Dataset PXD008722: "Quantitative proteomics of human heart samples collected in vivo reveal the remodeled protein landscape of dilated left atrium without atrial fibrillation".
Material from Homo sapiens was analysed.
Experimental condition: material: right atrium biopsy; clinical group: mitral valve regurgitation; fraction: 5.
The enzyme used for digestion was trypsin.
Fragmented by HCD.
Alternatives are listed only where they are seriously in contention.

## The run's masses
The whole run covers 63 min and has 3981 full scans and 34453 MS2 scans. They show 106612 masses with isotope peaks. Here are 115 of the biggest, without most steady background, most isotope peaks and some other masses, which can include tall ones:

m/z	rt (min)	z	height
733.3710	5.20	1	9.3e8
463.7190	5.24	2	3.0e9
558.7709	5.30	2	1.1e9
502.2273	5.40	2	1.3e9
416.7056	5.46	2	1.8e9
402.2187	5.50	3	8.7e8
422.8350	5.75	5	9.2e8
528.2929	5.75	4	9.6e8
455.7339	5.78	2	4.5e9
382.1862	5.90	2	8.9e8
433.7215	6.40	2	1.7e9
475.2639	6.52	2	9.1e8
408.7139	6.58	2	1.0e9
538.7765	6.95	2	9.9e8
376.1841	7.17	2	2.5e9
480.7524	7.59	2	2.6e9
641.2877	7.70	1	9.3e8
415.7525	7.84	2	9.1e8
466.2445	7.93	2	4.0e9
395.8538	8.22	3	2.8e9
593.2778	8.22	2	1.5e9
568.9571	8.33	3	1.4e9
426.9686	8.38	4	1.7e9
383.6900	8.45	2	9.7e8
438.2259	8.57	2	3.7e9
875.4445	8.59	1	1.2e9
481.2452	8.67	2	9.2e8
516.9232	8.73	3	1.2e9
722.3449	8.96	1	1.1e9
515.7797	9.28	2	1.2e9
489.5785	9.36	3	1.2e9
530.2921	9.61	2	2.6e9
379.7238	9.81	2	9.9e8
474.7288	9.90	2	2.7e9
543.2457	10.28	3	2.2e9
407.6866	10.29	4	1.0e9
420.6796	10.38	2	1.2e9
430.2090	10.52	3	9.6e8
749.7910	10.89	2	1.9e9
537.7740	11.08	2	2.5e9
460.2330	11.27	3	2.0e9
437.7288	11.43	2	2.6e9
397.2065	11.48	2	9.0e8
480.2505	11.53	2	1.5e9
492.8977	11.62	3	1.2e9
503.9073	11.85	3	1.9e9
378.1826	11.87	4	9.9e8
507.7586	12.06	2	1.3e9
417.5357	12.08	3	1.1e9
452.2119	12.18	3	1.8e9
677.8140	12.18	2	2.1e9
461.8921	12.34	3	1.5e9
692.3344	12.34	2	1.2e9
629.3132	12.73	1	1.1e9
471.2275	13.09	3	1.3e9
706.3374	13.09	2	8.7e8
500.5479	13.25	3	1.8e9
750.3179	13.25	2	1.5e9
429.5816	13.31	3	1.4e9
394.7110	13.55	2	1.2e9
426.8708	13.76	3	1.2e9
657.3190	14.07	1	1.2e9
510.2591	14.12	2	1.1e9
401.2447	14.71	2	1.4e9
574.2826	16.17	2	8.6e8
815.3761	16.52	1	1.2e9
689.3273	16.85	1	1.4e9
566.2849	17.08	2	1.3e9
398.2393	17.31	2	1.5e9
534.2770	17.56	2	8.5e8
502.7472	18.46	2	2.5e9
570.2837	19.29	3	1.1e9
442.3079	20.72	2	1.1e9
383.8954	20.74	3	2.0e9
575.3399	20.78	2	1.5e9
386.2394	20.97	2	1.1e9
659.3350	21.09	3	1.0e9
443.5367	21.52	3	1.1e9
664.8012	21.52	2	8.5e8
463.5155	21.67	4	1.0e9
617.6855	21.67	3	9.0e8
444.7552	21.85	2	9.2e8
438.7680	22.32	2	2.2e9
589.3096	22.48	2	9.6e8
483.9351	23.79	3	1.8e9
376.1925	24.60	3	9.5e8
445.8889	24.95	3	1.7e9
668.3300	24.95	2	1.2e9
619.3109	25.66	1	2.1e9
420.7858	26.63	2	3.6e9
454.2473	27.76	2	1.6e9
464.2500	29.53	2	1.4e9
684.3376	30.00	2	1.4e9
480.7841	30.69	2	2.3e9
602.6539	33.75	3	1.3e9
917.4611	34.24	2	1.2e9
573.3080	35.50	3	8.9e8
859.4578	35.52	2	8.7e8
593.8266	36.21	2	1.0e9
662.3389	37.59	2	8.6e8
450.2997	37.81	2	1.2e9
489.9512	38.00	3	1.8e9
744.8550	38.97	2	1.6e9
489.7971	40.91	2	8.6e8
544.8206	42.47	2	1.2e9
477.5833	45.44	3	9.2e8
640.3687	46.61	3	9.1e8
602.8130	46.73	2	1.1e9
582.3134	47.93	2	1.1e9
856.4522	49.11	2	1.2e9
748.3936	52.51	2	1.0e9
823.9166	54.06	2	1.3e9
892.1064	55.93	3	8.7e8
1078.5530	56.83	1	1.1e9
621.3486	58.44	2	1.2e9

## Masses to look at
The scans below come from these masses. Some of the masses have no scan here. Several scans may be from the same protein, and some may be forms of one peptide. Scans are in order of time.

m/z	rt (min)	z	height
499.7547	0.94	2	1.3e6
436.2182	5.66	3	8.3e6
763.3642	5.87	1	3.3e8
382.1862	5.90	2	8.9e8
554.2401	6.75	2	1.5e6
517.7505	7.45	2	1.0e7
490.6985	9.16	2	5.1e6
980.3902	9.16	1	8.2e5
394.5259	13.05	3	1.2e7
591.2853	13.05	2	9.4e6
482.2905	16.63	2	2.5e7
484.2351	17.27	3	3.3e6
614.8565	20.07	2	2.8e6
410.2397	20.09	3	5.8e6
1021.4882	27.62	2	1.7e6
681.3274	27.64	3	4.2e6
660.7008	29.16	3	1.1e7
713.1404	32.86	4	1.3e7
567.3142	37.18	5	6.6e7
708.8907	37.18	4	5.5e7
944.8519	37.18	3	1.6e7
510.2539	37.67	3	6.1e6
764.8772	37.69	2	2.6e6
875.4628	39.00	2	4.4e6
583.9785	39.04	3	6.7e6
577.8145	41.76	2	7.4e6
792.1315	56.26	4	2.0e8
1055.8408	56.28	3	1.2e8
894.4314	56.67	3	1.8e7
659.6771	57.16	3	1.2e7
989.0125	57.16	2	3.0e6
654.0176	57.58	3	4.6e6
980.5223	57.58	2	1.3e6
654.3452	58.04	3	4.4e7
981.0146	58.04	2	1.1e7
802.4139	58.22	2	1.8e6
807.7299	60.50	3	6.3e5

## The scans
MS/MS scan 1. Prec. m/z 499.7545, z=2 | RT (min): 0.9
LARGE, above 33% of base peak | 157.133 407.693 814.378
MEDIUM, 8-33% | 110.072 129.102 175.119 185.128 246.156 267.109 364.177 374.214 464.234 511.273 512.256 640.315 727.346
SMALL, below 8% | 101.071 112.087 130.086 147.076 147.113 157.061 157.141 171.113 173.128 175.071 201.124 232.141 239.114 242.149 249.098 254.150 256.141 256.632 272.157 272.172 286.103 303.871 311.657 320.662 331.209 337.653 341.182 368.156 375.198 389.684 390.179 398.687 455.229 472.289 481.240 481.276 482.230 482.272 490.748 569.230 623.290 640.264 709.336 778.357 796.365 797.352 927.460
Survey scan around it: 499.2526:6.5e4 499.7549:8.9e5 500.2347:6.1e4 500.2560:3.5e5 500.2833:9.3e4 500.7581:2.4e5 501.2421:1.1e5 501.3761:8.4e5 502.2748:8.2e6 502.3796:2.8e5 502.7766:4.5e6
Call: ALSSQ[Deamidated]HQAR [likely, 80%]; ALSSQHQ[Deamidated]AR [long shot, 20%]
The site of the modification is ambiguous.
Protein: Endoplasmic reticulum chaperone BiP (HSPA5, P11021)
Assignments, taking the likeliest candidate: 101.071: imm. Q | 110.072: imm. H | 112.087: imm. R-17 | 147.076: int(SS-28) | 157.061: int(SS-18) | 157.133: a2 | 173.128: int(LS-28) | 175.071: int(SS) | 175.119: y1 | 185.128: b2 | 201.124: int(LS) | 239.114: int(Q[Deamidated]H-28) | 246.156: y2 | 254.150: b3-18 | 256.141: y4^2 | 267.109: int(Q[Deamidated]H) | 272.157: b3 | 320.662: y5^2 | 341.182: b4-18 | 364.177: y6^2 | 374.214: y3 | 398.687: y7-18^2 | 407.693: y7^2 | 455.229: y8-18^2 | 464.234: y8^2 | 490.748: precursor-18^2 | 511.273: y4 | 623.290: y5-17 | 640.315: y5 | 709.336: y6-18 | 727.346: y6 | 796.365: y7-18 | 797.352: y7-17 | 814.378: y7 | 927.460: y8

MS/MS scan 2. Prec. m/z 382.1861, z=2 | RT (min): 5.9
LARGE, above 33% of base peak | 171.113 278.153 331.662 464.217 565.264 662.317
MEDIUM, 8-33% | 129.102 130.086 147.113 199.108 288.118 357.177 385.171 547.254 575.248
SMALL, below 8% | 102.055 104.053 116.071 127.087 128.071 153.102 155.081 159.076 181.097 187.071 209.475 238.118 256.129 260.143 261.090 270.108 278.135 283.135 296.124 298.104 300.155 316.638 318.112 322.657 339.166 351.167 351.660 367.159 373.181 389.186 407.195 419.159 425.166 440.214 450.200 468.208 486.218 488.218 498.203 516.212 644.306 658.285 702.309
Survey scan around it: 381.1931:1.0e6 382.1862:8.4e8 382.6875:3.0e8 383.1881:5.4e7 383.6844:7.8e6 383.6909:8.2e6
Call: TPTGEMK [near certain, 99%]
Protein: Myosin light chain 4 (MYL4, P12829)
Assignments: 102.055: imm. E | 104.053: imm. M | 129.102: y1-18 | 130.086: y1-17 | 147.113: y1 | 159.076: int(TG) | 171.113: a2 | 181.097: b2-18 | 187.071: int(GE) | 199.108: b2 | 238.118: int(PTG-18) | 256.129: int(PTG) | 260.143: y2-18 | 261.090: int(EM) | 270.108: int(TGE-18) | 278.153: y2 | 283.135: y5^2 | 288.118: int(TGE) | 300.155: b3 | 318.112: int(GEM) | 322.657: y6-18^2 | 331.662: y6^2 | 339.166: b4-18 | 357.177: b4 | 373.181: precursor-18^2 | 385.171: int(PTGE) | 389.186: y3-18 | 407.195: y3 | 419.159: int(TGEM) | 464.217: y4 | 468.208: b5-18 | 486.218: b5 | 516.212: int(PTGEM) | 547.254: y5-18 | 565.264: y5 | 644.306: y6-18 | 662.317: y6

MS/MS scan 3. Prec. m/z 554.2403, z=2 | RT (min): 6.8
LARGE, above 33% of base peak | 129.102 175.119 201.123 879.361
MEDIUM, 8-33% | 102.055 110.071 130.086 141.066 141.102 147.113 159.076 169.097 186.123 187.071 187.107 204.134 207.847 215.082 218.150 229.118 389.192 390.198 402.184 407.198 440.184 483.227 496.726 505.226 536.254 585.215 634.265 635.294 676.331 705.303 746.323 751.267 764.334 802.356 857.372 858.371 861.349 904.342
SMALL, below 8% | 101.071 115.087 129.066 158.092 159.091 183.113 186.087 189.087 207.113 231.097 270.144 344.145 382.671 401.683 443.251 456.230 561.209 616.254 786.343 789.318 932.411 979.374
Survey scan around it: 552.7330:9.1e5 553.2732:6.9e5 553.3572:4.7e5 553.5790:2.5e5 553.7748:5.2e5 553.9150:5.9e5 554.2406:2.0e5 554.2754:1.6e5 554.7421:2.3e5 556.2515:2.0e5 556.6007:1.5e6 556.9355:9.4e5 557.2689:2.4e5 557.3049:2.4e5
Call: DLDQ[Deamidated]C[Carbamidomethyl]RDGK [near certain, 99%]
Protein: Protein S100-A10 (S100A10, P60903)
Assignments: 129.102: y1-18 | 130.086: y1-17 | 147.113: y1 | 186.123: y2-18 | 187.107: y2-17 | 201.123: a2 | 204.134: y2 | 229.118: b2 | 344.145: b3 | 382.671: y6^2 | 440.184: y7^2 | 496.726: y8^2 | 561.209: int(DQ[Deamidated]C[Carbamidomethyl]R) | 635.294: y5 | 746.323: y6-18 | 764.334: y6 | 789.318: b6 | 861.349: y7-18 | 879.361: y7 | 904.342: b7

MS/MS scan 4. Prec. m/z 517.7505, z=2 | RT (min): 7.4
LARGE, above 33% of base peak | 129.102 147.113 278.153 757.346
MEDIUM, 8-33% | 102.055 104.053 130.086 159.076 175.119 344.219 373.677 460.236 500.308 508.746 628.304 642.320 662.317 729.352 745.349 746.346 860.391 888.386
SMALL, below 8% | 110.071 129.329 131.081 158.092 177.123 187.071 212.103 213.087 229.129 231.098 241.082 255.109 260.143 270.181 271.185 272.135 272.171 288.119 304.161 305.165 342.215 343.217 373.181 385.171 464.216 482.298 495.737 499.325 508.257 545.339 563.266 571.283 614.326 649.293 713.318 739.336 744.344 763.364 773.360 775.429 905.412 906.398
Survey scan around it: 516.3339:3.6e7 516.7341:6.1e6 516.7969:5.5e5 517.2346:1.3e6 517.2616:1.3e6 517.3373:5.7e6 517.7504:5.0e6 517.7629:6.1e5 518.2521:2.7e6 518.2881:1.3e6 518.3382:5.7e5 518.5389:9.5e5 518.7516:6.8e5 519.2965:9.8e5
Compared with scan 2, this peptide measures about 271.13 Da heavier. Shared peaks include scan 2's y1, y2, y4 and y6. Shifted by that mass: scan 2's b3 to 571.283 (b5 here), b4 to 628.304 (b6 here), b5 to 757.346 (b7 here).
Call: DRTPTGEMK [near certain, 99%]
Protein: Myosin light chain 4 (MYL4, P12829)
Assignments: 102.055: imm. E | 104.053: imm. M | 129.102: y1-18 | 130.086: y1-17 | 131.081: int(TG-28) | 147.113: y1 | 159.076: int(TG) | 187.071: int(GE) | 255.109: b2-17 | 260.143: y2-18 | 272.135: b2 | 278.153: y2 | 288.119: int(TGE) | 373.181: b3 | 385.171: int(PTGE) | 460.236: y8^2 | 464.216: y4 | 508.746: precursor-18^2 | 571.283: b5 | 628.304: b6 | 662.317: y6 | 729.352: a7 | 739.336: b7-18 | 745.349: y7-18 | 757.346: b7 | 763.364: y7 | 860.391: a8 | 888.386: b8

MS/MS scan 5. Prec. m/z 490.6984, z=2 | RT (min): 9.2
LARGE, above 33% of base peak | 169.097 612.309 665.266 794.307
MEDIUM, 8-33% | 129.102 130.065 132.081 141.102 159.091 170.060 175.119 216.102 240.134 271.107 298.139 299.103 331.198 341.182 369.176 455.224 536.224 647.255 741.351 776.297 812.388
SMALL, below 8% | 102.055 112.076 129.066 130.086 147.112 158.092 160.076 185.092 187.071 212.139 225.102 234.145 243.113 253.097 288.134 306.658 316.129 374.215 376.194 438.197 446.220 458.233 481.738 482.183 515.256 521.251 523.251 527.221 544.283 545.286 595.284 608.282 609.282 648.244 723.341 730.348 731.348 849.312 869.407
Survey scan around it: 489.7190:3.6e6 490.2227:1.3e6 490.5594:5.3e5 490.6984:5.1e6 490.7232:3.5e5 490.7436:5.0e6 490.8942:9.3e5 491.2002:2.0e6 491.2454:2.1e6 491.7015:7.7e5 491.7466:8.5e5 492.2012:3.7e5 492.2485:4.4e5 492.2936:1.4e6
Call: WEEC[Carbamidomethyl]SNR [near certain, 99%]
Protein: Starch-binding domain-containing protein 1 (STBD1, O95210)
Assignments: 102.055: imm. E | 158.092: y1-17 | 159.091: imm. W | 175.119: y1 | 288.134: a2 | 316.129: b2 | 376.194: y3 | 482.183: precursor-17^2 | 536.224: y4 | 647.255: y5-18 | 648.244: y5-17 | 665.266: y5 | 776.297: y6-18 | 794.307: y6

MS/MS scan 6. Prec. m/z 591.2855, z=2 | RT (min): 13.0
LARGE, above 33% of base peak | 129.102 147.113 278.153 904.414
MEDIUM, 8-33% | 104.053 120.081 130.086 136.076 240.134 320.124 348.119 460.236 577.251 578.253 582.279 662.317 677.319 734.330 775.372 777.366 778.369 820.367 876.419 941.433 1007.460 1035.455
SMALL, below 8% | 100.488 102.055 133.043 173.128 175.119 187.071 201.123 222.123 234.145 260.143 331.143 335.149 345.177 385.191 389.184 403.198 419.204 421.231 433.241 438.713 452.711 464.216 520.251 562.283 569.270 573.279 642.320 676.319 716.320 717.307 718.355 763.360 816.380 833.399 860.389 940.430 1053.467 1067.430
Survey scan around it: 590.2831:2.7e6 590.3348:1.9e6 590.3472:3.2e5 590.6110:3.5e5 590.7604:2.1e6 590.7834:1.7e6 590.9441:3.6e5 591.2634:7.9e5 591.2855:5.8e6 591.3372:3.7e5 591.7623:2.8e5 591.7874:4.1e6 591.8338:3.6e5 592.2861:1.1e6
Against scan 4, this peptide measures about 147.07 Da heavier. Recurring here: scan 4's y1, y2, y4, y6, y7 and y8^2. Moved by the same mass: that scan's b2 to 419.204 (b3 here), b3 to 520.251 (b4 here), b5 to 718.355 (b6 here), b6 to 775.372 (b7 here), b7 to 904.414 (b8 here).
Call: FDRTPTGEMK [near certain, 99%]
Protein: Myosin light chain 4 (MYL4, P12829)
Assignments: 102.055: imm. E | 104.053: imm. M | 120.081: imm. F | 129.102: y1-18 | 130.086: y1-17 | 147.113: y1 | 187.071: int(GE) | 260.143: y2-18 | 278.153: y2 | 389.184: y3-18 | 419.204: b3 | 452.711: b8^2 | 460.236: y8^2 | 464.216: y4 | 520.251: b4 | 582.279: precursor-18^2 | 662.317: y6 | 718.355: b6 | 763.360: y7 | 775.372: b7 | 876.419: a8 | 904.414: b8 | 1007.460: a9 | 1035.455: b9

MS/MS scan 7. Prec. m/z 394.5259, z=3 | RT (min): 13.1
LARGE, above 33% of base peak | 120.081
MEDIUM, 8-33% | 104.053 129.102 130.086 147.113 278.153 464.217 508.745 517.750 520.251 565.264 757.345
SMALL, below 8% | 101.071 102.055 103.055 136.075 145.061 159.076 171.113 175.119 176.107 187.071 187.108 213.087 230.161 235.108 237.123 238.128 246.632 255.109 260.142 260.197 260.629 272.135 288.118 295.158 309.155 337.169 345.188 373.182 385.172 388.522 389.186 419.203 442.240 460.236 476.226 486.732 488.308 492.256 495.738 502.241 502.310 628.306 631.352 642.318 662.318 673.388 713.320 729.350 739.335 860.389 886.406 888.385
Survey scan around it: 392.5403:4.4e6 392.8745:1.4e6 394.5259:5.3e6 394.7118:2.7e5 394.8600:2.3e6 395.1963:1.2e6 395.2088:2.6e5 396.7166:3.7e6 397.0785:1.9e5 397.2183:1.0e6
Same neutral mass as scan 6, in a different charge state and at about the same time. Shared peaks include scan 6's b3, b4, y1, y2, y4, y6 and y8^2.
Call: FDRTPTGEMK [near certain, 99%]
Protein: Myosin light chain 4 (MYL4, P12829)
Assignments: 102.055: imm. E | 104.053: imm. M | 120.081: imm. F | 129.102: y1-18 | 130.086: y1-17 | 147.113: y1 | 159.076: int(TG) | 187.071: int(GE) | 235.108: a2 | 260.142: y2-18 | 260.629: b4^2 | 272.135: int(DR) | 278.153: y2 | 288.118: int(TGE) | 309.155: b5^2 | 373.182: y7-18^2 | 385.172: int(PTGE) | 388.522: precursor-18^3 | 389.186: y3-18 | 419.203: b3 | 460.236: y8^2 | 464.217: y4 | 492.256: a4 | 502.241: b4-18 | 508.745: y9-18^2 | 517.750: y9^2 | 520.251: b4 | 565.264: y5 | 662.318: y6 | 886.406: b8-18

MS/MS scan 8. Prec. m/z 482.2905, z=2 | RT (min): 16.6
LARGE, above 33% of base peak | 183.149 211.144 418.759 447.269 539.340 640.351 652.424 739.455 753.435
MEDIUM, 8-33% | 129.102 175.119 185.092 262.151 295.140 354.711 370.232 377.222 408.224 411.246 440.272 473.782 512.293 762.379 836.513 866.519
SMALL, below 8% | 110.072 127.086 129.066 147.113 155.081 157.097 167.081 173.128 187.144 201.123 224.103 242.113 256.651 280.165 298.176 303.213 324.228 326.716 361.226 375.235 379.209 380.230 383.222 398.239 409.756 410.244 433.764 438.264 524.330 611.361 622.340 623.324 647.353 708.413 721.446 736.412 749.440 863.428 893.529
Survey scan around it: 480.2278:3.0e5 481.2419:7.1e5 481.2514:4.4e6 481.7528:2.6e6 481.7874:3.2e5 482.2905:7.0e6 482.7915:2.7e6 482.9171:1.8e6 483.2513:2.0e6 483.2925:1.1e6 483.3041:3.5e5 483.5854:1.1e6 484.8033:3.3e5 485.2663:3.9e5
Call: PILQHISR [near certain, 99%]
Protein: Myosin light chain 4 (MYL4, P12829)
Assignments: 110.072: imm. H | 173.128: int(IS-28) | 175.119: y1 | 183.149: a2 | 201.123: int(IS) | 211.144: b2 | 256.651: y4^2 | 262.151: y2 | 324.228: b3 | 375.235: y3 | 377.222: y6^2 | 379.209: int(LQH) | 433.764: y7^2 | 473.782: precursor-17^2 | 512.293: y4 | 622.340: y5-18 | 623.324: y5-17 | 640.351: y5 | 736.412: y6-17 | 753.435: y6 | 866.519: y7

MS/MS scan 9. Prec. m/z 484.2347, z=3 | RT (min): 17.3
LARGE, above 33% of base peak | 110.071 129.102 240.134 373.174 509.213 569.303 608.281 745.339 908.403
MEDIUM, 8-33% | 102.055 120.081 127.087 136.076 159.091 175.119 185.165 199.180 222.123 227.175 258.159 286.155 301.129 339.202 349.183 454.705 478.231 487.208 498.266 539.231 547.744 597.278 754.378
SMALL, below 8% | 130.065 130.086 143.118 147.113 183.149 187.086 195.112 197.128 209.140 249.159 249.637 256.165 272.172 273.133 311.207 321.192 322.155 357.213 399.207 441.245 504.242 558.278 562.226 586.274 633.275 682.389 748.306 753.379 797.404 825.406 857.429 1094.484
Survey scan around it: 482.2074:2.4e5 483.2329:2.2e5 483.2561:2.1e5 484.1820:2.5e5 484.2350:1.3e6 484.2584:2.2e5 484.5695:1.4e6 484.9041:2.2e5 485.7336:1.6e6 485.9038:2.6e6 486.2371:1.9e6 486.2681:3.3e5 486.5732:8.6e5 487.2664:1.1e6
Call: EKVWYHVC[Carbamidomethyl]SSR [near certain, 99%]
Protein: ATP-dependent RNA helicase DDX1 (DDX1, Q92499)
Assignments: 102.055: a1 | 110.071: imm. H | 136.076: imm. Y | 159.091: imm. W | 175.119: y1 | 240.134: b2-18 | 258.159: int(VW-28) | 273.133: int(YH-28) | 286.155: int(VW) | 301.129: int(YH) | 339.202: b3-18 | 349.183: y3 | 357.213: b3 | 373.174: y6^2 | 454.705: y7^2 | 478.231: precursor-18^3 | 487.208: int(WYH) | 509.213: y4 | 539.231: y8-17^2 | 547.744: y8^2 | 586.274: b9-18^2 | 597.278: y9^2 | 608.281: y5 | 745.339: y6 | 825.406: b6-18 | 908.403: y7 | 1094.484: y8

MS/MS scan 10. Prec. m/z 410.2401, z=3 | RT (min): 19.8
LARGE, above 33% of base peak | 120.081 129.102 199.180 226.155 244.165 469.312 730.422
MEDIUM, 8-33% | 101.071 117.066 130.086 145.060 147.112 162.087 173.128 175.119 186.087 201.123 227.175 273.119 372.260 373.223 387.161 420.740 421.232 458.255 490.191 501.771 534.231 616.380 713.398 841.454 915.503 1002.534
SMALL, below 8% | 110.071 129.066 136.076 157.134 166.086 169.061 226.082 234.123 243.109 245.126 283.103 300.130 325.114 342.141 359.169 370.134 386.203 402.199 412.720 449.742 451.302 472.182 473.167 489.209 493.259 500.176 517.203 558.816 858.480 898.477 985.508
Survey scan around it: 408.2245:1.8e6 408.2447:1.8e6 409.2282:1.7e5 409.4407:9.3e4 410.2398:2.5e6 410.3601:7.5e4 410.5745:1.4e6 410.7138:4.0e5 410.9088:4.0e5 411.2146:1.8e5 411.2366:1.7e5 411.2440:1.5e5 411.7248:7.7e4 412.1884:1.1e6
Call: IISGQNFPKPK [near certain, 99%]
Protein: Inactive phospholipase C-like protein 1 (PLCL1, Q15111) (or a close relative)
Assignments: 101.071: imm. Q | 117.066: int(SG-28) | 120.081: imm. F | 129.102: y1-18 | 130.086: y1-17 | 145.060: int(SG) | 147.112: y1 | 173.128: int(IS-28) | 186.087: int(GQ) | 199.180: a2 | 201.123: int(IS) | 226.155: y2-18 | 227.175: b2 | 243.109: int(QN) | 244.165: y2 | 245.126: int(FP) | 273.119: int(SGQ) | 300.130: int(GQN) | 359.169: int(NFP) | 372.260: y3 | 373.223: int(FPK) | 386.203: int(ISGQ) | 387.161: int(SGQN) | 421.232: y7-17^2 | 449.742: y8-17^2 | 451.302: y4-18 | 458.255: y8^2 | 469.312: y4 | 493.259: y9-17^2 | 501.771: y9^2 | 616.380: y5 | 713.398: y6-17 | 730.422: y6 | 841.454: y7-17 | 858.480: y7 | 898.477: y8-17 | 915.503: y8 | 985.508: y9-17 | 1002.534: y9

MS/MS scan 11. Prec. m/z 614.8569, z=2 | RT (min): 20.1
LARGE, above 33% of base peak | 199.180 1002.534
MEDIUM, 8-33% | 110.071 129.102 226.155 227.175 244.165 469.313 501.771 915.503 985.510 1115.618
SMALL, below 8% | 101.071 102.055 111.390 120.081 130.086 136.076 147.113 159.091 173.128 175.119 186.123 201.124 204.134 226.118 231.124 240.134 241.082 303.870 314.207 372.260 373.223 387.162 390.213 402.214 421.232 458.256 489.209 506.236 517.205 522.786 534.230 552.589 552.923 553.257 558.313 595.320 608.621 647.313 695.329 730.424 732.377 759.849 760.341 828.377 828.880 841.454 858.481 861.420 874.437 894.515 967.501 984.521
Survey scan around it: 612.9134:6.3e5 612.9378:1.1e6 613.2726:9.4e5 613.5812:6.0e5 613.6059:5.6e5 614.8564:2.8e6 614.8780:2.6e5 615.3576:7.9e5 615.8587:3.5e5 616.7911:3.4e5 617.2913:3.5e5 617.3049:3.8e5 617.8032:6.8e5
The same neutral mass as scan 10, at another charge and at about the same time. Recurring here: scan 10's y3, y4, y6, y7, y8, y8^2, y9 and y9^2.
Call: IISGQNFPKPK [near certain, 99%]
Protein: Inactive phospholipase C-like protein 1 (PLCL1, Q15111) (or a close relative)
Assignments: 101.071: imm. Q | 120.081: imm. F | 129.102: y1-18 | 130.086: y1-17 | 147.113: y1 | 173.128: int(IS-28) | 199.180: a2 | 201.124: int(IS) | 226.155: y2-18 | 227.175: b2 | 244.165: y2 | 314.207: b3 | 372.260: y3 | 373.223: int(FPK) | 387.162: int(SGQN) | 421.232: y7-17^2 | 458.256: y8^2 | 469.313: y4 | 501.771: y9^2 | 558.313: y10^2 | 595.320: b6-18 | 730.424: y6 | 841.454: y7-17 | 858.481: y7 | 915.503: y8 | 984.521: y9-18 | 985.510: y9-17 | 1002.534: y9 | 1115.618: y10

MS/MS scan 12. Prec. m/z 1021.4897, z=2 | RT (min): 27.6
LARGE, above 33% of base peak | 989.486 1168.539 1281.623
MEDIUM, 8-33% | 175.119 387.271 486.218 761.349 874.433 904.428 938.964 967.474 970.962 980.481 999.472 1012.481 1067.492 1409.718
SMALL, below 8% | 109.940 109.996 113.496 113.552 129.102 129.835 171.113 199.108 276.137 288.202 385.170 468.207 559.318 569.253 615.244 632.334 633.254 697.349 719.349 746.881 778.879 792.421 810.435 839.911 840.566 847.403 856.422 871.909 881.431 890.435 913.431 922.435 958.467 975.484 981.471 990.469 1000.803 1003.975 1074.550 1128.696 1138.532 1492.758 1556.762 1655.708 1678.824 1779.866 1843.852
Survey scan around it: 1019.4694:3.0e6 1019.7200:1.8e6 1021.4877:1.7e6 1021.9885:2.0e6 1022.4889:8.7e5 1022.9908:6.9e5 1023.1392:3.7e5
Compared with scan 2, the neutral mass is about 1278.61 Da heavier. Recurring here: that scan's b2 and b5. Shifted by that mass, divided by the ion's charge: that scan's y2 to 1556.762 (y13 here), y5 to 1843.852 (y16 here), y5^2 to 922.435 (y16^2 here), y6^2 to 970.962 (y17^2 here).
Call: TPTGEM[Oxidation]KITYGQC[Carbamidomethyl]GDVLR [near certain, 99%]
Protein: Myosin light chain 4 (MYL4, P12829)
Assignments: 171.113: a2 | 175.119: y1 | 199.108: b2 | 276.137: int(M[Oxidation]K) | 288.202: y2 | 385.170: int(PTGE) | 387.271: y3 | 468.207: b5-18 | 486.218: b5 | 559.318: y5 | 569.253: b6-64 | 615.244: b6-18 | 633.254: b6 | 697.349: b7-64 | 719.349: y6 | 746.881: y13-64^2 | 761.349: b7 | 778.879: y13^2 | 810.435: b8-64 | 839.911: y15-64^2 | 847.403: y7 | 856.422: b8-18 | 871.909: y15^2 | 874.433: b8 | 890.435: y16-64^2 | 904.428: y8 | 913.431: y16-18^2 | 922.435: y16^2 | 938.964: y17-64^2 | 970.962: y17^2 | 975.484: b9 | 989.486: precursor-64^2 | 1012.481: precursor-18^2 | 1067.492: y9 | 1074.550: b10-64 | 1138.532: b10 | 1168.539: y10 | 1281.623: y11 | 1409.718: y12 | 1492.758: y13-64 | 1556.762: y13 | 1655.708: b15 | 1678.824: y15-64 | 1779.866: y16-64 | 1843.852: y16

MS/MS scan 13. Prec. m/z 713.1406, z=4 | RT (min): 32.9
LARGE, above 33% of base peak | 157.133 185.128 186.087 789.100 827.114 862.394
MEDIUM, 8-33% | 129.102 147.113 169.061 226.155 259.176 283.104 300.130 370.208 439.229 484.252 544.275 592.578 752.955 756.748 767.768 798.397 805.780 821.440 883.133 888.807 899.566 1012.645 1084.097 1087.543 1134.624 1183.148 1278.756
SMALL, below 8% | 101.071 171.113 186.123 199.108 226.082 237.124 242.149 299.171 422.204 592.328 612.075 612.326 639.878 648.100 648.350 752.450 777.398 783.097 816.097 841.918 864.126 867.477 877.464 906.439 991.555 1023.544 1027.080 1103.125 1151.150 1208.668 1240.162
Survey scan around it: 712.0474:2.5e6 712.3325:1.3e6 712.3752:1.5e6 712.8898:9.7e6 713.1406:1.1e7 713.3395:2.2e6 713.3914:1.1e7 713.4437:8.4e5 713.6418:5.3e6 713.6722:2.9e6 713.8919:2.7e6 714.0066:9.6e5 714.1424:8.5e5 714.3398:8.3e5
Call: ALGQNPTNAEVLRVLGKPKPEEM[Oxidation]NVK at M+1 [very likely, 85%]
Protein: Myosin light chain 4 (MYL4, P12829)
Assignments: 101.071: imm. Q | 129.102: y1-18 | 147.113: y1 | 157.133: a2 | 171.113: int(LG) | 185.128: b2 | 186.087: int(GQ) | 186.123: int(GK) | 199.108: int(PT) | 226.155: int(KP) | 242.149: b3 | 299.171: int(LGQ) | 300.130: int(GQN) | 370.208: b4 | 484.252: b5 | 544.275: y9^2 | 756.748: y20^3 | 789.100: y21^3 | 798.397: y7-64 | 827.114: y22^3 | 862.394: y7 | 888.807: y24^3 | 991.555: y17^2 | 1023.544: y9-64 | 1027.080: y18^2 | 1084.097: y19^2 | 1087.543: y9 | 1134.624: y20^2 | 1151.150: y21-64^2 | 1183.148: y21^2 | 1208.668: y11-64 | 1240.162: y22^2

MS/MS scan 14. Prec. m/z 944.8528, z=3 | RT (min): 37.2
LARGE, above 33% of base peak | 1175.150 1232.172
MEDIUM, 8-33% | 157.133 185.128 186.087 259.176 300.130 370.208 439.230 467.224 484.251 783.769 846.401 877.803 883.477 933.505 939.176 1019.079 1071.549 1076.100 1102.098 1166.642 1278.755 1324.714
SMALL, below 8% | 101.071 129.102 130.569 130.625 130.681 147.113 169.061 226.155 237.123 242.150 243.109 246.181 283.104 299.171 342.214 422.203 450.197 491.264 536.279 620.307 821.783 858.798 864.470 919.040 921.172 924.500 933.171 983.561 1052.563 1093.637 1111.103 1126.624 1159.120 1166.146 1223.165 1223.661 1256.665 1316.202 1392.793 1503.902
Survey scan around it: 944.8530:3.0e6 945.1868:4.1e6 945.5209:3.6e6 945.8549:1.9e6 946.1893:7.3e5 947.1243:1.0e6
Call: ALGQNPTNAEVLRVLGKPKPEEMNVK [near certain, 99%]
Protein: Myosin light chain 4 (MYL4, P12829)
Assignments: 101.071: imm. Q | 129.102: y1-18 | 147.113: y1 | 157.133: a2 | 185.128: b2 | 186.087: int(GQ) | 226.155: int(KP) | 242.150: b3 | 243.109: int(QN) | 246.181: y2 | 299.171: int(LGQ) | 300.130: int(GQN) | 342.214: y3-18 | 370.208: b4 | 467.224: b5-17 | 484.251: b5 | 491.264: y4 | 536.279: y9^2 | 620.307: y5 | 846.401: y7 | 864.470: y23^3 | 883.477: y24^3 | 919.040: y16^2 | 921.172: y25^3 | 939.176: precursor-17^3 | 983.561: y17^2 | 1019.079: y18^2 | 1071.549: y9 | 1076.100: y19^2 | 1126.624: y20^2 | 1166.146: y21-18^2 | 1166.642: y21-17^2 | 1175.150: y21^2 | 1223.165: y22-18^2 | 1223.661: y22-17^2 | 1232.172: y22^2 | 1256.665: y11 | 1316.202: y24-17^2 | 1324.714: y24^2

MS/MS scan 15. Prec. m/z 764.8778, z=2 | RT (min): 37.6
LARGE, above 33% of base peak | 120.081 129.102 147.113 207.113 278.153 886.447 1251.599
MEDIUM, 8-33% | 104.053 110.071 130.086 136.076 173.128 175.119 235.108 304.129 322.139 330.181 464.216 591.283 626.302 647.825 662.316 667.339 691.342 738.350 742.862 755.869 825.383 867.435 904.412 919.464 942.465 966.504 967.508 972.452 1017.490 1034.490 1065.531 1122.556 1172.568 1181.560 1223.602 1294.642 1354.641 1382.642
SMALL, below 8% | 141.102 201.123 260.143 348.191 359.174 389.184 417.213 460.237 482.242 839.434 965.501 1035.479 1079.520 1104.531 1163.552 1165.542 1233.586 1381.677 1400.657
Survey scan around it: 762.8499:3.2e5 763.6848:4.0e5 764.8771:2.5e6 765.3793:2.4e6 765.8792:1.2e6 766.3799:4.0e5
Relative to scan 6, the neutral mass is about 347.18 Da heavier. Shared peaks include that scan's y1, y2, y4, y6 and y8^2. Moved by the same mass, divided by the ion's charge: scan 6's b4 to 867.435 (b7 here), b6 to 1065.531 (b9 here), b7 to 1122.556 (b10 here), b8 to 1251.599 (b11 here), b8^2 to 626.302 (b11^2 here).
Call: FSLFDRTPTGEMK [near certain, 99%]
Protein: Myosin light chain 4 (MYL4, P12829)
Assignments: 104.053: imm. M | 120.081: imm. F | 129.102: y1-18 | 130.086: y1-17 | 147.113: y1 | 173.128: int(SL-28) | 201.123: int(SL) | 207.113: a2 | 235.108: b2 | 260.143: y2-18 | 278.153: y2 | 330.181: b3-18 | 348.191: b3 | 389.184: y3-18 | 460.237: y8^2 | 464.216: y4 | 591.283: y10^2 | 626.302: b11^2 | 647.825: y11^2 | 662.316: y6 | 691.342: y12^2 | 755.869: precursor-18^2 | 839.434: a7 | 867.435: b7 | 919.464: y8 | 1034.490: y9 | 1065.531: b9 | 1122.556: b10 | 1163.552: y10-18 | 1181.560: y10 | 1223.602: a11 | 1233.586: b11-18 | 1251.599: b11 | 1294.642: y11 | 1354.641: a12 | 1381.677: y12 | 1382.642: b12

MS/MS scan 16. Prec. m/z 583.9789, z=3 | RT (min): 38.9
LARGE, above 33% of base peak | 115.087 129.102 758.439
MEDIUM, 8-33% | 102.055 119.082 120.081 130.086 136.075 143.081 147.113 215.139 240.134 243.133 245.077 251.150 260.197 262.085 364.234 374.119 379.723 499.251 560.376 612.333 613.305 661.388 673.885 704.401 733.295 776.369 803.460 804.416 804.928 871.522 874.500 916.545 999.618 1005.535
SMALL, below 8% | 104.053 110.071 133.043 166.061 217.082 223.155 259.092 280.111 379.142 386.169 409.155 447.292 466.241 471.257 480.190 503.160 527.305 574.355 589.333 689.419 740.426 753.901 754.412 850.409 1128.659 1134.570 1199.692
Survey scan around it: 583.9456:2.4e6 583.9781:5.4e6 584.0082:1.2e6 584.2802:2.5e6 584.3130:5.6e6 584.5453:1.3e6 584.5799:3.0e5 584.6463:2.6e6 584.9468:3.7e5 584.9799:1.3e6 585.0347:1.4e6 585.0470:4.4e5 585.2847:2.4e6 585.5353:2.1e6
Call: AATC[Carbamidomethyl]FAEKLPSSNLLK [near certain, 99%]
Protein: Starch-binding domain-containing protein 1 (STBD1, O95210)
Assignments: 102.055: imm. E | 115.087: a2 | 120.081: imm. F | 129.102: y1-18 | 130.086: y1-17 | 133.043: imm. C(cam) | 143.081: b2 | 147.113: y1 | 260.197: y2 | 262.085: int(TC[Carbamidomethyl]) | 379.142: int(C[Carbamidomethyl]FA) | 379.723: y7^2 | 386.169: int(PSSN) | 409.155: int(TC[Carbamidomethyl]F) | 480.190: int(ATC[Carbamidomethyl]F) | 499.251: int(PSSNL) | 574.355: y5 | 612.333: int(PSSNLL) | 661.388: y6 | 673.885: y12^2 | 733.295: b7-18 | 740.426: y7-18 | 753.901: y13^2 | 758.439: y7 | 871.522: y8 | 999.618: y9 | 1128.659: y10 | 1199.692: y11
Probable second peptide in the scan: LEDEEEMNAELTAKK, 3+, precursor 583.95. Ions: 243.133: b2 | 447.292: y4 | 560.376: y5 | 689.419: y6 | 874.500: y8 | 1005.535: y9

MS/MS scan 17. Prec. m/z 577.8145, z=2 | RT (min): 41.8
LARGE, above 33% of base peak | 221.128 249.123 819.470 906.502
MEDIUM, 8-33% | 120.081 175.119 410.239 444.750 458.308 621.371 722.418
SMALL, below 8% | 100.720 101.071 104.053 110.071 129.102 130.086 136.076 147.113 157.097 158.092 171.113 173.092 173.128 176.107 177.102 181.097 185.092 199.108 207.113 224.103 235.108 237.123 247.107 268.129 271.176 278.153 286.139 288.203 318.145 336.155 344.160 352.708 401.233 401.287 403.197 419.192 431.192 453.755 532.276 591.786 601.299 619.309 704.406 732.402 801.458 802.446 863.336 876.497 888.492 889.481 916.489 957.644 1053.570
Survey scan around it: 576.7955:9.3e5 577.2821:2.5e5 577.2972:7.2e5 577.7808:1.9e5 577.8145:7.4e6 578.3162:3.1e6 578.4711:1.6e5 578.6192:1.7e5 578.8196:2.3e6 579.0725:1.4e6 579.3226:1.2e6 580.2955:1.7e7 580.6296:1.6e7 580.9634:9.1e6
Call: TFSPTYGLLR [near certain, 99%]
Protein: Synemin (SYNM, O15061)
Assignments: 120.081: imm. F | 136.076: imm. Y | 157.097: int(SP-28) | 158.092: y1-17 | 171.113: int(GL) | 175.119: y1 | 181.097: int(PT-18) | 185.092: int(SP) | 199.108: int(PT) | 207.113: int(FS-28) | 221.128: a2 | 235.108: int(FS) | 249.123: b2 | 268.129: int(SPT-18) | 271.176: y2-17 | 286.139: int(SPT) | 288.203: y2 | 318.145: b3-18 | 336.155: b3 | 352.708: y6-18^2 | 401.233: y7-18^2 | 401.287: y3 | 410.239: y7^2 | 419.192: int(PTYG) | 444.750: y8-18^2 | 453.755: y8^2 | 458.308: y4 | 532.276: int(PTYGL) | 621.371: y5 | 704.406: y6-18 | 722.418: y6 | 801.458: y7-18 | 802.446: y7-17 | 819.470: y7 | 888.492: y8-18 | 889.481: y8-17 | 906.502: y8 | 1053.570: y9

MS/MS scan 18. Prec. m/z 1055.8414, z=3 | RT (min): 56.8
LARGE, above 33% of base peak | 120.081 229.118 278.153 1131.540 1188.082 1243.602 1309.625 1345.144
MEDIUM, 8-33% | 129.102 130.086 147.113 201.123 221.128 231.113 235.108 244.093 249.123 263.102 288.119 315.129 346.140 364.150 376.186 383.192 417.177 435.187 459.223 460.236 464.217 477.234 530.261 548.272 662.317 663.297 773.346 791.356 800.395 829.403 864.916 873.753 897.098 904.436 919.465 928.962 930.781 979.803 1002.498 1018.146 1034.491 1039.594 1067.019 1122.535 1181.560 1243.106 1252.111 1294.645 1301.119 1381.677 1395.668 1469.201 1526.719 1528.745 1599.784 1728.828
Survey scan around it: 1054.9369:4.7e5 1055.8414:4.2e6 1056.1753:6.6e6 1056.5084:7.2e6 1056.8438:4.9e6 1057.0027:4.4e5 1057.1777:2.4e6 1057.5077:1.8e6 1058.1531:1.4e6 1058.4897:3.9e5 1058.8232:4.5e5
Compared with scan 15, this peptide measures about 1636.76 Da heavier. Shared peaks include that scan's y4, y6, y8, y8^2, y9, y10, y11 and y12.
Call: IDFTADQIEEFKEAFSLFDRTPTGEMK [near certain, 99%]
Protein: Myosin light chain 4 (MYL4, P12829)
Assignments: 120.081: imm. F | 129.102: y1-18 | 130.086: y1-17 | 147.113: y1 | 201.123: a2 | 221.128: int(FT-28) | 229.118: b2 | 231.113: int(FT-18) | 235.108: int(FS) | 244.093: int(DQ) | 249.123: int(FT) | 263.102: int(DF) | 278.153: y2 | 288.119: int(TAD) | 315.129: int(ADQ) | 346.140: int(DFT-18) | 364.150: int(DFT) | 376.186: b3 | 435.187: int(DFTA) | 459.223: b4-18 | 460.236: y8^2 | 464.217: y4 | 477.234: b4 | 530.261: b5-18 | 548.272: b5 | 662.317: y6 | 663.297: b6 | 773.346: b7-18 | 791.356: b7 | 800.395: y14^2 | 864.916: y15^2 | 904.436: b8 | 919.465: y8 | 928.962: y16^2 | 930.781: y24^3 | 979.803: y25^3 | 1002.498: y17^2 | 1018.146: y26^3 | 1034.491: y9 | 1067.019: y18^2 | 1122.535: y19-18^2 | 1131.540: y19^2 | 1181.560: y10 | 1188.082: y20^2 | 1243.106: y21-18^2 | 1243.602: b21-18^2 | 1252.111: y21^2 | 1294.645: y11 | 1301.119: b22^2 | 1309.625: y22^2 | 1345.144: y23^2 | 1381.677: y12 | 1395.668: y24^2 | 1469.201: y25^2 | 1526.719: y26^2 | 1528.745: y13 | 1599.784: y14 | 1728.828: y15

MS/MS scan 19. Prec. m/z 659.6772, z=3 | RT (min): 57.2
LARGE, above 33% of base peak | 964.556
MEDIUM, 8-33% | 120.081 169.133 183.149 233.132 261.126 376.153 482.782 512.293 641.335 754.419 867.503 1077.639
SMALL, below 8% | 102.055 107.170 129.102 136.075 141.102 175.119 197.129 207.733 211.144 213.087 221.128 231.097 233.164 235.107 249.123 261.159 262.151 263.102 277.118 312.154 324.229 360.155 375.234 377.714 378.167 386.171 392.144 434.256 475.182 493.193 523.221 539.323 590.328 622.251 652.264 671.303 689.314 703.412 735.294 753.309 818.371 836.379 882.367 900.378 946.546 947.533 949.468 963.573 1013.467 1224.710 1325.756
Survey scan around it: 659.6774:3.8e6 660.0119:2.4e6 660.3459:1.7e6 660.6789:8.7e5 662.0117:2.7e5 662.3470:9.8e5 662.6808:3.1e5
Relative to scan 8, the neutral mass is about 1013.44 Da heavier. Recurring here: scan 8's y1, y2, y3 and y4.
Call: M[Oxidation]LDFETFLPILQ[Deamidated]HISR [near certain, 99%]
Protein: Myosin light chain 4 (MYL4, P12829)
Assignments: 102.055: imm. E | 120.081: imm. F | 175.119: y1 | 183.149: int(LP-28) | 197.129: b2-64 | 211.144: int(LP) | 213.087: int(ET-18) | 221.128: int(TF-28) | 231.097: int(ET) | 233.132: a2 | 233.164: int(FL-28) | 235.107: int(DF-28) | 249.123: int(TF) | 261.126: b2 | 261.159: int(FL) | 262.151: y2 | 263.102: int(DF) | 277.118: int(FE) | 312.154: b3-64 | 324.229: int(LPI) | 360.155: int(FET-18) | 375.234: y3 | 376.153: b3 | 377.714: y6^2 | 378.167: int(FET) | 392.144: int(DFE) | 434.256: y7^2 | 482.782: y8^2 | 493.193: int(DFET) | 512.293: y4 | 523.221: b4 | 539.323: y9^2 | 590.328: int(PILQ[Deamidated]H) | 641.335: y5 | 652.264: b5 | 689.314: b6-64 | 703.412: int(PILQ[Deamidated]HI) | 735.294: b6-18 | 753.309: b6 | 754.419: y6 | 836.379: b7-64 | 867.503: y7 | 882.367: b7-18 | 900.378: b7 | 946.546: y8-18 | 947.533: y8-17 | 949.468: b8-64 | 964.556: y8 | 1013.467: b8 | 1077.639: y9 | 1224.710: y10 | 1325.756: y11

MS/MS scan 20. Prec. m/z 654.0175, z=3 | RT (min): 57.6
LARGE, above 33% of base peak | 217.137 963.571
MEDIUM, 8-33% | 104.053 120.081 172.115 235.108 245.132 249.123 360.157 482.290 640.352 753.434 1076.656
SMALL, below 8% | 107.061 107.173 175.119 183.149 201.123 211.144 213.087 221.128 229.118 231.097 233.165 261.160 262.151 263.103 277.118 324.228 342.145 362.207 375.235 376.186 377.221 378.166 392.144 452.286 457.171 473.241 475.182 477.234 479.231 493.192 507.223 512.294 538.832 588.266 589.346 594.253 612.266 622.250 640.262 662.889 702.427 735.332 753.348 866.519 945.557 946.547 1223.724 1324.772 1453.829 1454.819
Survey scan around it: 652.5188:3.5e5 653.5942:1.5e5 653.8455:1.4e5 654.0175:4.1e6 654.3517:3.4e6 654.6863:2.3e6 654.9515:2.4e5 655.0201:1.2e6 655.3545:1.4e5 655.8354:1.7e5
Compared with scan 8, the neutral mass is about 996.46 Da heavier. Recurring here: scan 8's y1, y2, y3, y4, y5, y6, y6^2 and y7.
Call: MLDFETFLPILQHISR [near certain, 99%]
Protein: Myosin light chain 4 (MYL4, P12829)
Assignments: 104.053: imm. M | 120.081: imm. F | 175.119: y1 | 183.149: int(LP-28) | 201.123: int(IS) | 211.144: int(LP) | 213.087: int(ET-18) | 217.137: a2 | 221.128: int(TF-28) | 229.118: int(LD) | 231.097: int(ET) | 233.165: int(FL-28) | 235.108: int(DF-28) | 245.132: b2 | 249.123: int(TF) | 261.160: int(FL) | 262.151: y2 | 263.103: int(DF) | 277.118: int(FE) | 324.228: int(LPI) | 342.145: b3-18 | 360.157: b3 | 362.207: int(TFL) | 375.235: y3 | 376.186: int(LDF) | 377.221: y6^2 | 378.166: int(FET) | 392.144: int(DFE) | 452.286: int(PILQ) | 479.231: a4 | 482.290: y8^2 | 493.192: int(DFET) | 507.223: b4 | 512.294: y4 | 538.832: y9^2 | 589.346: int(PILQH) | 640.352: y5 | 662.889: y11^2 | 702.427: int(PILQHI) | 753.434: y6 | 866.519: y7 | 945.557: y8-18 | 946.547: y8-17 | 963.571: y8 | 1076.656: y9 | 1223.724: y10 | 1324.772: y11

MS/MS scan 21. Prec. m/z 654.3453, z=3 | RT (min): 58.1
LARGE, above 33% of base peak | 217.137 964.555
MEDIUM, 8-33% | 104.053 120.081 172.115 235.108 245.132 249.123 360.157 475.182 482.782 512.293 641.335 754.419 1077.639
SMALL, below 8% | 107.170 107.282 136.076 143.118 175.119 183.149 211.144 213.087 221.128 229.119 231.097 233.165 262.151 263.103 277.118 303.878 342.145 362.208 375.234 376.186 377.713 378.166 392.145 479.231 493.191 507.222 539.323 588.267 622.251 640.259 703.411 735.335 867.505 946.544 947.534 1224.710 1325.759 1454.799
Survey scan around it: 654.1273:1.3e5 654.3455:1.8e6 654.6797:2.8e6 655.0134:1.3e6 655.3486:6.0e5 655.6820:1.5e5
Relative to scan 20, the neutral mass is about 0.98 Da heavier. Recurring here: that scan's b2, b3, b4, y1, y2, y3 and y4. Moved by the same mass, divided by the ion's charge: that scan's y5 to 641.335, y6 to 754.419, y6^2 to 377.713, y7 to 867.505, y8 to 964.555.
Call: MLDFETFLPILQ[Deamidated]HISR [near certain, 99%]
Protein: Myosin light chain 4 (MYL4, P12829)
Assignments: 104.053: imm. M | 120.081: imm. F | 175.119: y1 | 183.149: int(LP-28) | 211.144: int(LP) | 213.087: int(ET-18) | 217.137: a2 | 221.128: int(TF-28) | 229.119: int(LD) | 231.097: int(ET) | 235.108: int(DF-28) | 245.132: b2 | 249.123: int(TF) | 262.151: y2 | 263.103: int(DF) | 277.118: int(FE) | 342.145: b3-18 | 360.157: b3 | 362.208: int(TFL) | 375.234: y3 | 376.186: int(LDF) | 377.713: y6^2 | 378.166: int(FET) | 392.145: int(DFE) | 479.231: a4 | 482.782: y8^2 | 493.191: int(DFET) | 507.222: b4 | 512.293: y4 | 539.323: y9^2 | 641.335: y5 | 703.411: int(PILQ[Deamidated]HI) | 754.419: y6 | 867.505: y7 | 946.544: y8-18 | 947.534: y8-17 | 964.555: y8 | 1077.639: y9 | 1224.710: y10 | 1325.759: y11 | 1454.799: y12

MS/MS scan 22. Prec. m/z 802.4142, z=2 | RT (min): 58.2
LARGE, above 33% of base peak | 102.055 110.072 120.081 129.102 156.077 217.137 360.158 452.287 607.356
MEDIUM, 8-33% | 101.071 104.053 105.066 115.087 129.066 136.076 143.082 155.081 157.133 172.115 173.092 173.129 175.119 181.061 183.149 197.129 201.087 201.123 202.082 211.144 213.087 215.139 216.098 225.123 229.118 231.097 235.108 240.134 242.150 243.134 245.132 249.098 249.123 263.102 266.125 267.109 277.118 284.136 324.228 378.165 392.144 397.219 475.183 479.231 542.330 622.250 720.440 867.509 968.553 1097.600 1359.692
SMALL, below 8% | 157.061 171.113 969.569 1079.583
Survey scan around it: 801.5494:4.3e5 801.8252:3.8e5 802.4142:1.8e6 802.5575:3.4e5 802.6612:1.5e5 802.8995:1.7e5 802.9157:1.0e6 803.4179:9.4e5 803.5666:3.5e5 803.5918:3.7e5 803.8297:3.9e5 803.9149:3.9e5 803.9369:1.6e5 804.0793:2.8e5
Against scan 20, the neutral mass is about 356.22 Da lighter. Shared peaks include scan 20's b2 and b3. Shifted by that mass: scan 20's y4 to 156.077 (y1 here), y5 to 284.136 (y2 here), y6 to 397.219 (y3 here), y8 to 607.356 (y5 here), y9 to 720.440 (y6 here).
Call: MLDFETFLPILQH [near certain, 99%]
Protein: Myosin light chain 4 (MYL4, P12829)
Assignments: 101.071: imm. Q | 102.055: imm. E | 104.053: imm. M | 110.072: imm. H | 120.081: imm. F | 156.077: y1 | 183.149: int(LP-28) | 201.123: int(LD-28) | 211.144: int(LP) | 213.087: int(ET-18) | 217.137: a2 | 229.118: int(LD) | 231.097: int(ET) | 235.108: int(DF-28) | 242.150: int(LQ) | 245.132: b2 | 249.123: int(TF) | 263.102: int(DF) | 266.125: y2-18 | 267.109: y2-17 | 277.118: int(FE) | 284.136: y2 | 324.228: int(LPI) | 360.158: b3 | 378.165: int(FET) | 392.144: int(DFE) | 397.219: y3 | 452.287: int(PILQ) | 607.356: y5 | 720.440: y6 | 867.509: y7 | 968.553: y8 | 1079.583: y9-18 | 1097.600: y9 | 1359.692: y11

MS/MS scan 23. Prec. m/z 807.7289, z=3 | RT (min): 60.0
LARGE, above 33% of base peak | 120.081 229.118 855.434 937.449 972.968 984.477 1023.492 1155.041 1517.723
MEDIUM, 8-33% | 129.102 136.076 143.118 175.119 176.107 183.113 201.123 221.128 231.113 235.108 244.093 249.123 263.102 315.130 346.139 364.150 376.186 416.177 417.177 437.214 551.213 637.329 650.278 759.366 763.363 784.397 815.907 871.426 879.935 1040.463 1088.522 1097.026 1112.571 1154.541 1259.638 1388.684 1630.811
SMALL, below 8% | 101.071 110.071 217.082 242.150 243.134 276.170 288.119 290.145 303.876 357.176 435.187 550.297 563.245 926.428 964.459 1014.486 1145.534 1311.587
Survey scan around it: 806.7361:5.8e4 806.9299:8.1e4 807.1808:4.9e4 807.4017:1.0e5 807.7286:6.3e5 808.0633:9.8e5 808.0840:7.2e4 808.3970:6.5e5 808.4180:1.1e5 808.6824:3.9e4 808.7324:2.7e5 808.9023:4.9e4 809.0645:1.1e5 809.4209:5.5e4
Against scan 18, this peptide measures about 744.34 Da lighter. Shared peaks include scan 18's b2 and b3. Moved by the same mass: scan 18's y9 to 290.145 (y2 here), y10 to 437.214 (y3 here), y11 to 550.297 (y4 here), y12 to 637.329 (y5 here), y13 to 784.397 (y6 here).
Call: IDFTADQIEEFKEAFSLFDR [near certain, 99%]
Protein: Myosin light chain 4 (MYL4, P12829)
Assignments: 101.071: imm. Q | 120.081: imm. F | 175.119: y1 | 201.123: a2 | 221.128: int(FT-28) | 229.118: b2 | 231.113: int(FT-18) | 235.108: int(FS) | 242.150: int(QI) | 243.134: int(IE) | 244.093: int(DQ) | 249.123: int(FT) | 263.102: int(DF) | 276.170: int(FK) | 288.119: int(TAD) | 290.145: y2 | 315.130: int(ADQ) | 346.139: int(DFT-18) | 357.176: int(DQI) | 364.150: int(DFT) | 376.186: b3 | 416.177: int(TADQ) | 435.187: int(DFTA) | 437.214: y3 | 550.297: y4 | 637.329: y5 | 759.366: y12^2 | 784.397: y6 | 815.907: y13^2 | 855.434: y7 | 871.426: y14-17^2 | 879.935: y14^2 | 937.449: y15^2 | 964.459: y16-17^2 | 972.968: y16^2 | 984.477: y8 | 1014.486: y17-18^2 | 1023.492: y17^2 | 1088.522: y18-17^2 | 1097.026: y18^2 | 1112.571: y9 | 1145.534: y19-18^2 | 1154.541: y19^2 | 1155.041: y19^2 M+1 | 1259.638: y10 | 1388.684: y11 | 1517.723: y12 | 1630.811: y13

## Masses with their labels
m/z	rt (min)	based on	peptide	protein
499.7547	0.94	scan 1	ALSSQ[Deamidated]HQAR (site uncertain)	HSPA5
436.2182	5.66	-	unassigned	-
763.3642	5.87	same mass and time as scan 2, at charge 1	TPTGEMK	MYL4
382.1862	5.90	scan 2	TPTGEMK	MYL4
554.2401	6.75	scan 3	DLDQ[Deamidated]C[Carbamidomethyl]RDGK	S100A10
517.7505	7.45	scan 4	DRTPTGEMK	MYL4
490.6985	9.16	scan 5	WEEC[Carbamidomethyl]SNR	STBD1
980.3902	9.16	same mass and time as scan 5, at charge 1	WEEC[Carbamidomethyl]SNR	STBD1
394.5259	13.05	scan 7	FDRTPTGEMK	MYL4
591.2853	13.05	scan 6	FDRTPTGEMK	MYL4
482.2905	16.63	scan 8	PILQHISR	MYL4
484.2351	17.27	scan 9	EKVWYHVC[Carbamidomethyl]SSR	DDX1
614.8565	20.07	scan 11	IISGQNFPKPK	PLCL1 (or a close relative)
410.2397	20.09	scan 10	IISGQNFPKPK	PLCL1 (or a close relative)
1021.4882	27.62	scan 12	TPTGEM[Oxidation]KITYGQC[Carbamidomethyl]GDVLR	MYL4
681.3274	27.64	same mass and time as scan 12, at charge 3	TPTGEM[Oxidation]KITYGQC[Carbamidomethyl]GDVLR	MYL4
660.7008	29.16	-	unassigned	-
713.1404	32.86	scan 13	ALGQNPTNAEVLRVLGKPKPEEM[Oxidation]NVK at M+1	MYL4
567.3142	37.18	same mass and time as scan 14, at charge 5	ALGQNPTNAEVLRVLGKPKPEEMNVK	MYL4
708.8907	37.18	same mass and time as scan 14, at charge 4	ALGQNPTNAEVLRVLGKPKPEEMNVK	MYL4
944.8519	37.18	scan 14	ALGQNPTNAEVLRVLGKPKPEEMNVK	MYL4
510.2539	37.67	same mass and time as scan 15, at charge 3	FSLFDRTPTGEMK	MYL4
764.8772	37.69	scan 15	FSLFDRTPTGEMK	MYL4
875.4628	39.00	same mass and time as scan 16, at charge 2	AATC[Carbamidomethyl]FAEKLPSSNLLK	STBD1
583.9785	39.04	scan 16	AATC[Carbamidomethyl]FAEKLPSSNLLK	STBD1
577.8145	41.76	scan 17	TFSPTYGLLR	SYNM
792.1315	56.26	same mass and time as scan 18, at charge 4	IDFTADQIEEFKEAFSLFDRTPTGEMK	MYL4
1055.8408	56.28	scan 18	IDFTADQIEEFKEAFSLFDRTPTGEMK	MYL4
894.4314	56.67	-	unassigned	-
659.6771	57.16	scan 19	M[Oxidation]LDFETFLPILQ[Deamidated]HISR	MYL4
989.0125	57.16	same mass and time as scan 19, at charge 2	M[Oxidation]LDFETFLPILQ[Deamidated]HISR	MYL4
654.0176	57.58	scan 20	MLDFETFLPILQHISR	MYL4
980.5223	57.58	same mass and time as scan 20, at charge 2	MLDFETFLPILQHISR	MYL4
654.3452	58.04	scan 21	MLDFETFLPILQ[Deamidated]HISR	MYL4
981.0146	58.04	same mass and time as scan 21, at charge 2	MLDFETFLPILQ[Deamidated]HISR	MYL4
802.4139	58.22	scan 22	MLDFETFLPILQH	MYL4
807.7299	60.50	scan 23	IDFTADQIEEFKEAFSLFDR	MYL4

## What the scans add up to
- Scans 2, 4, 6, 7, 8, 12, 13, 14, 15, 18, 19, 20, 21, 22 and 23: 11 peptides of Myosin light chain 4 (MYL4, P12829). These scans cover residues 46-125 of its 197 residues.
- Scans 5 and 16: 2 peptides of Starch-binding domain-containing protein 1 (STBD1, O95210). These scans cover residues 165-180 and 334-340 of its 358 residues.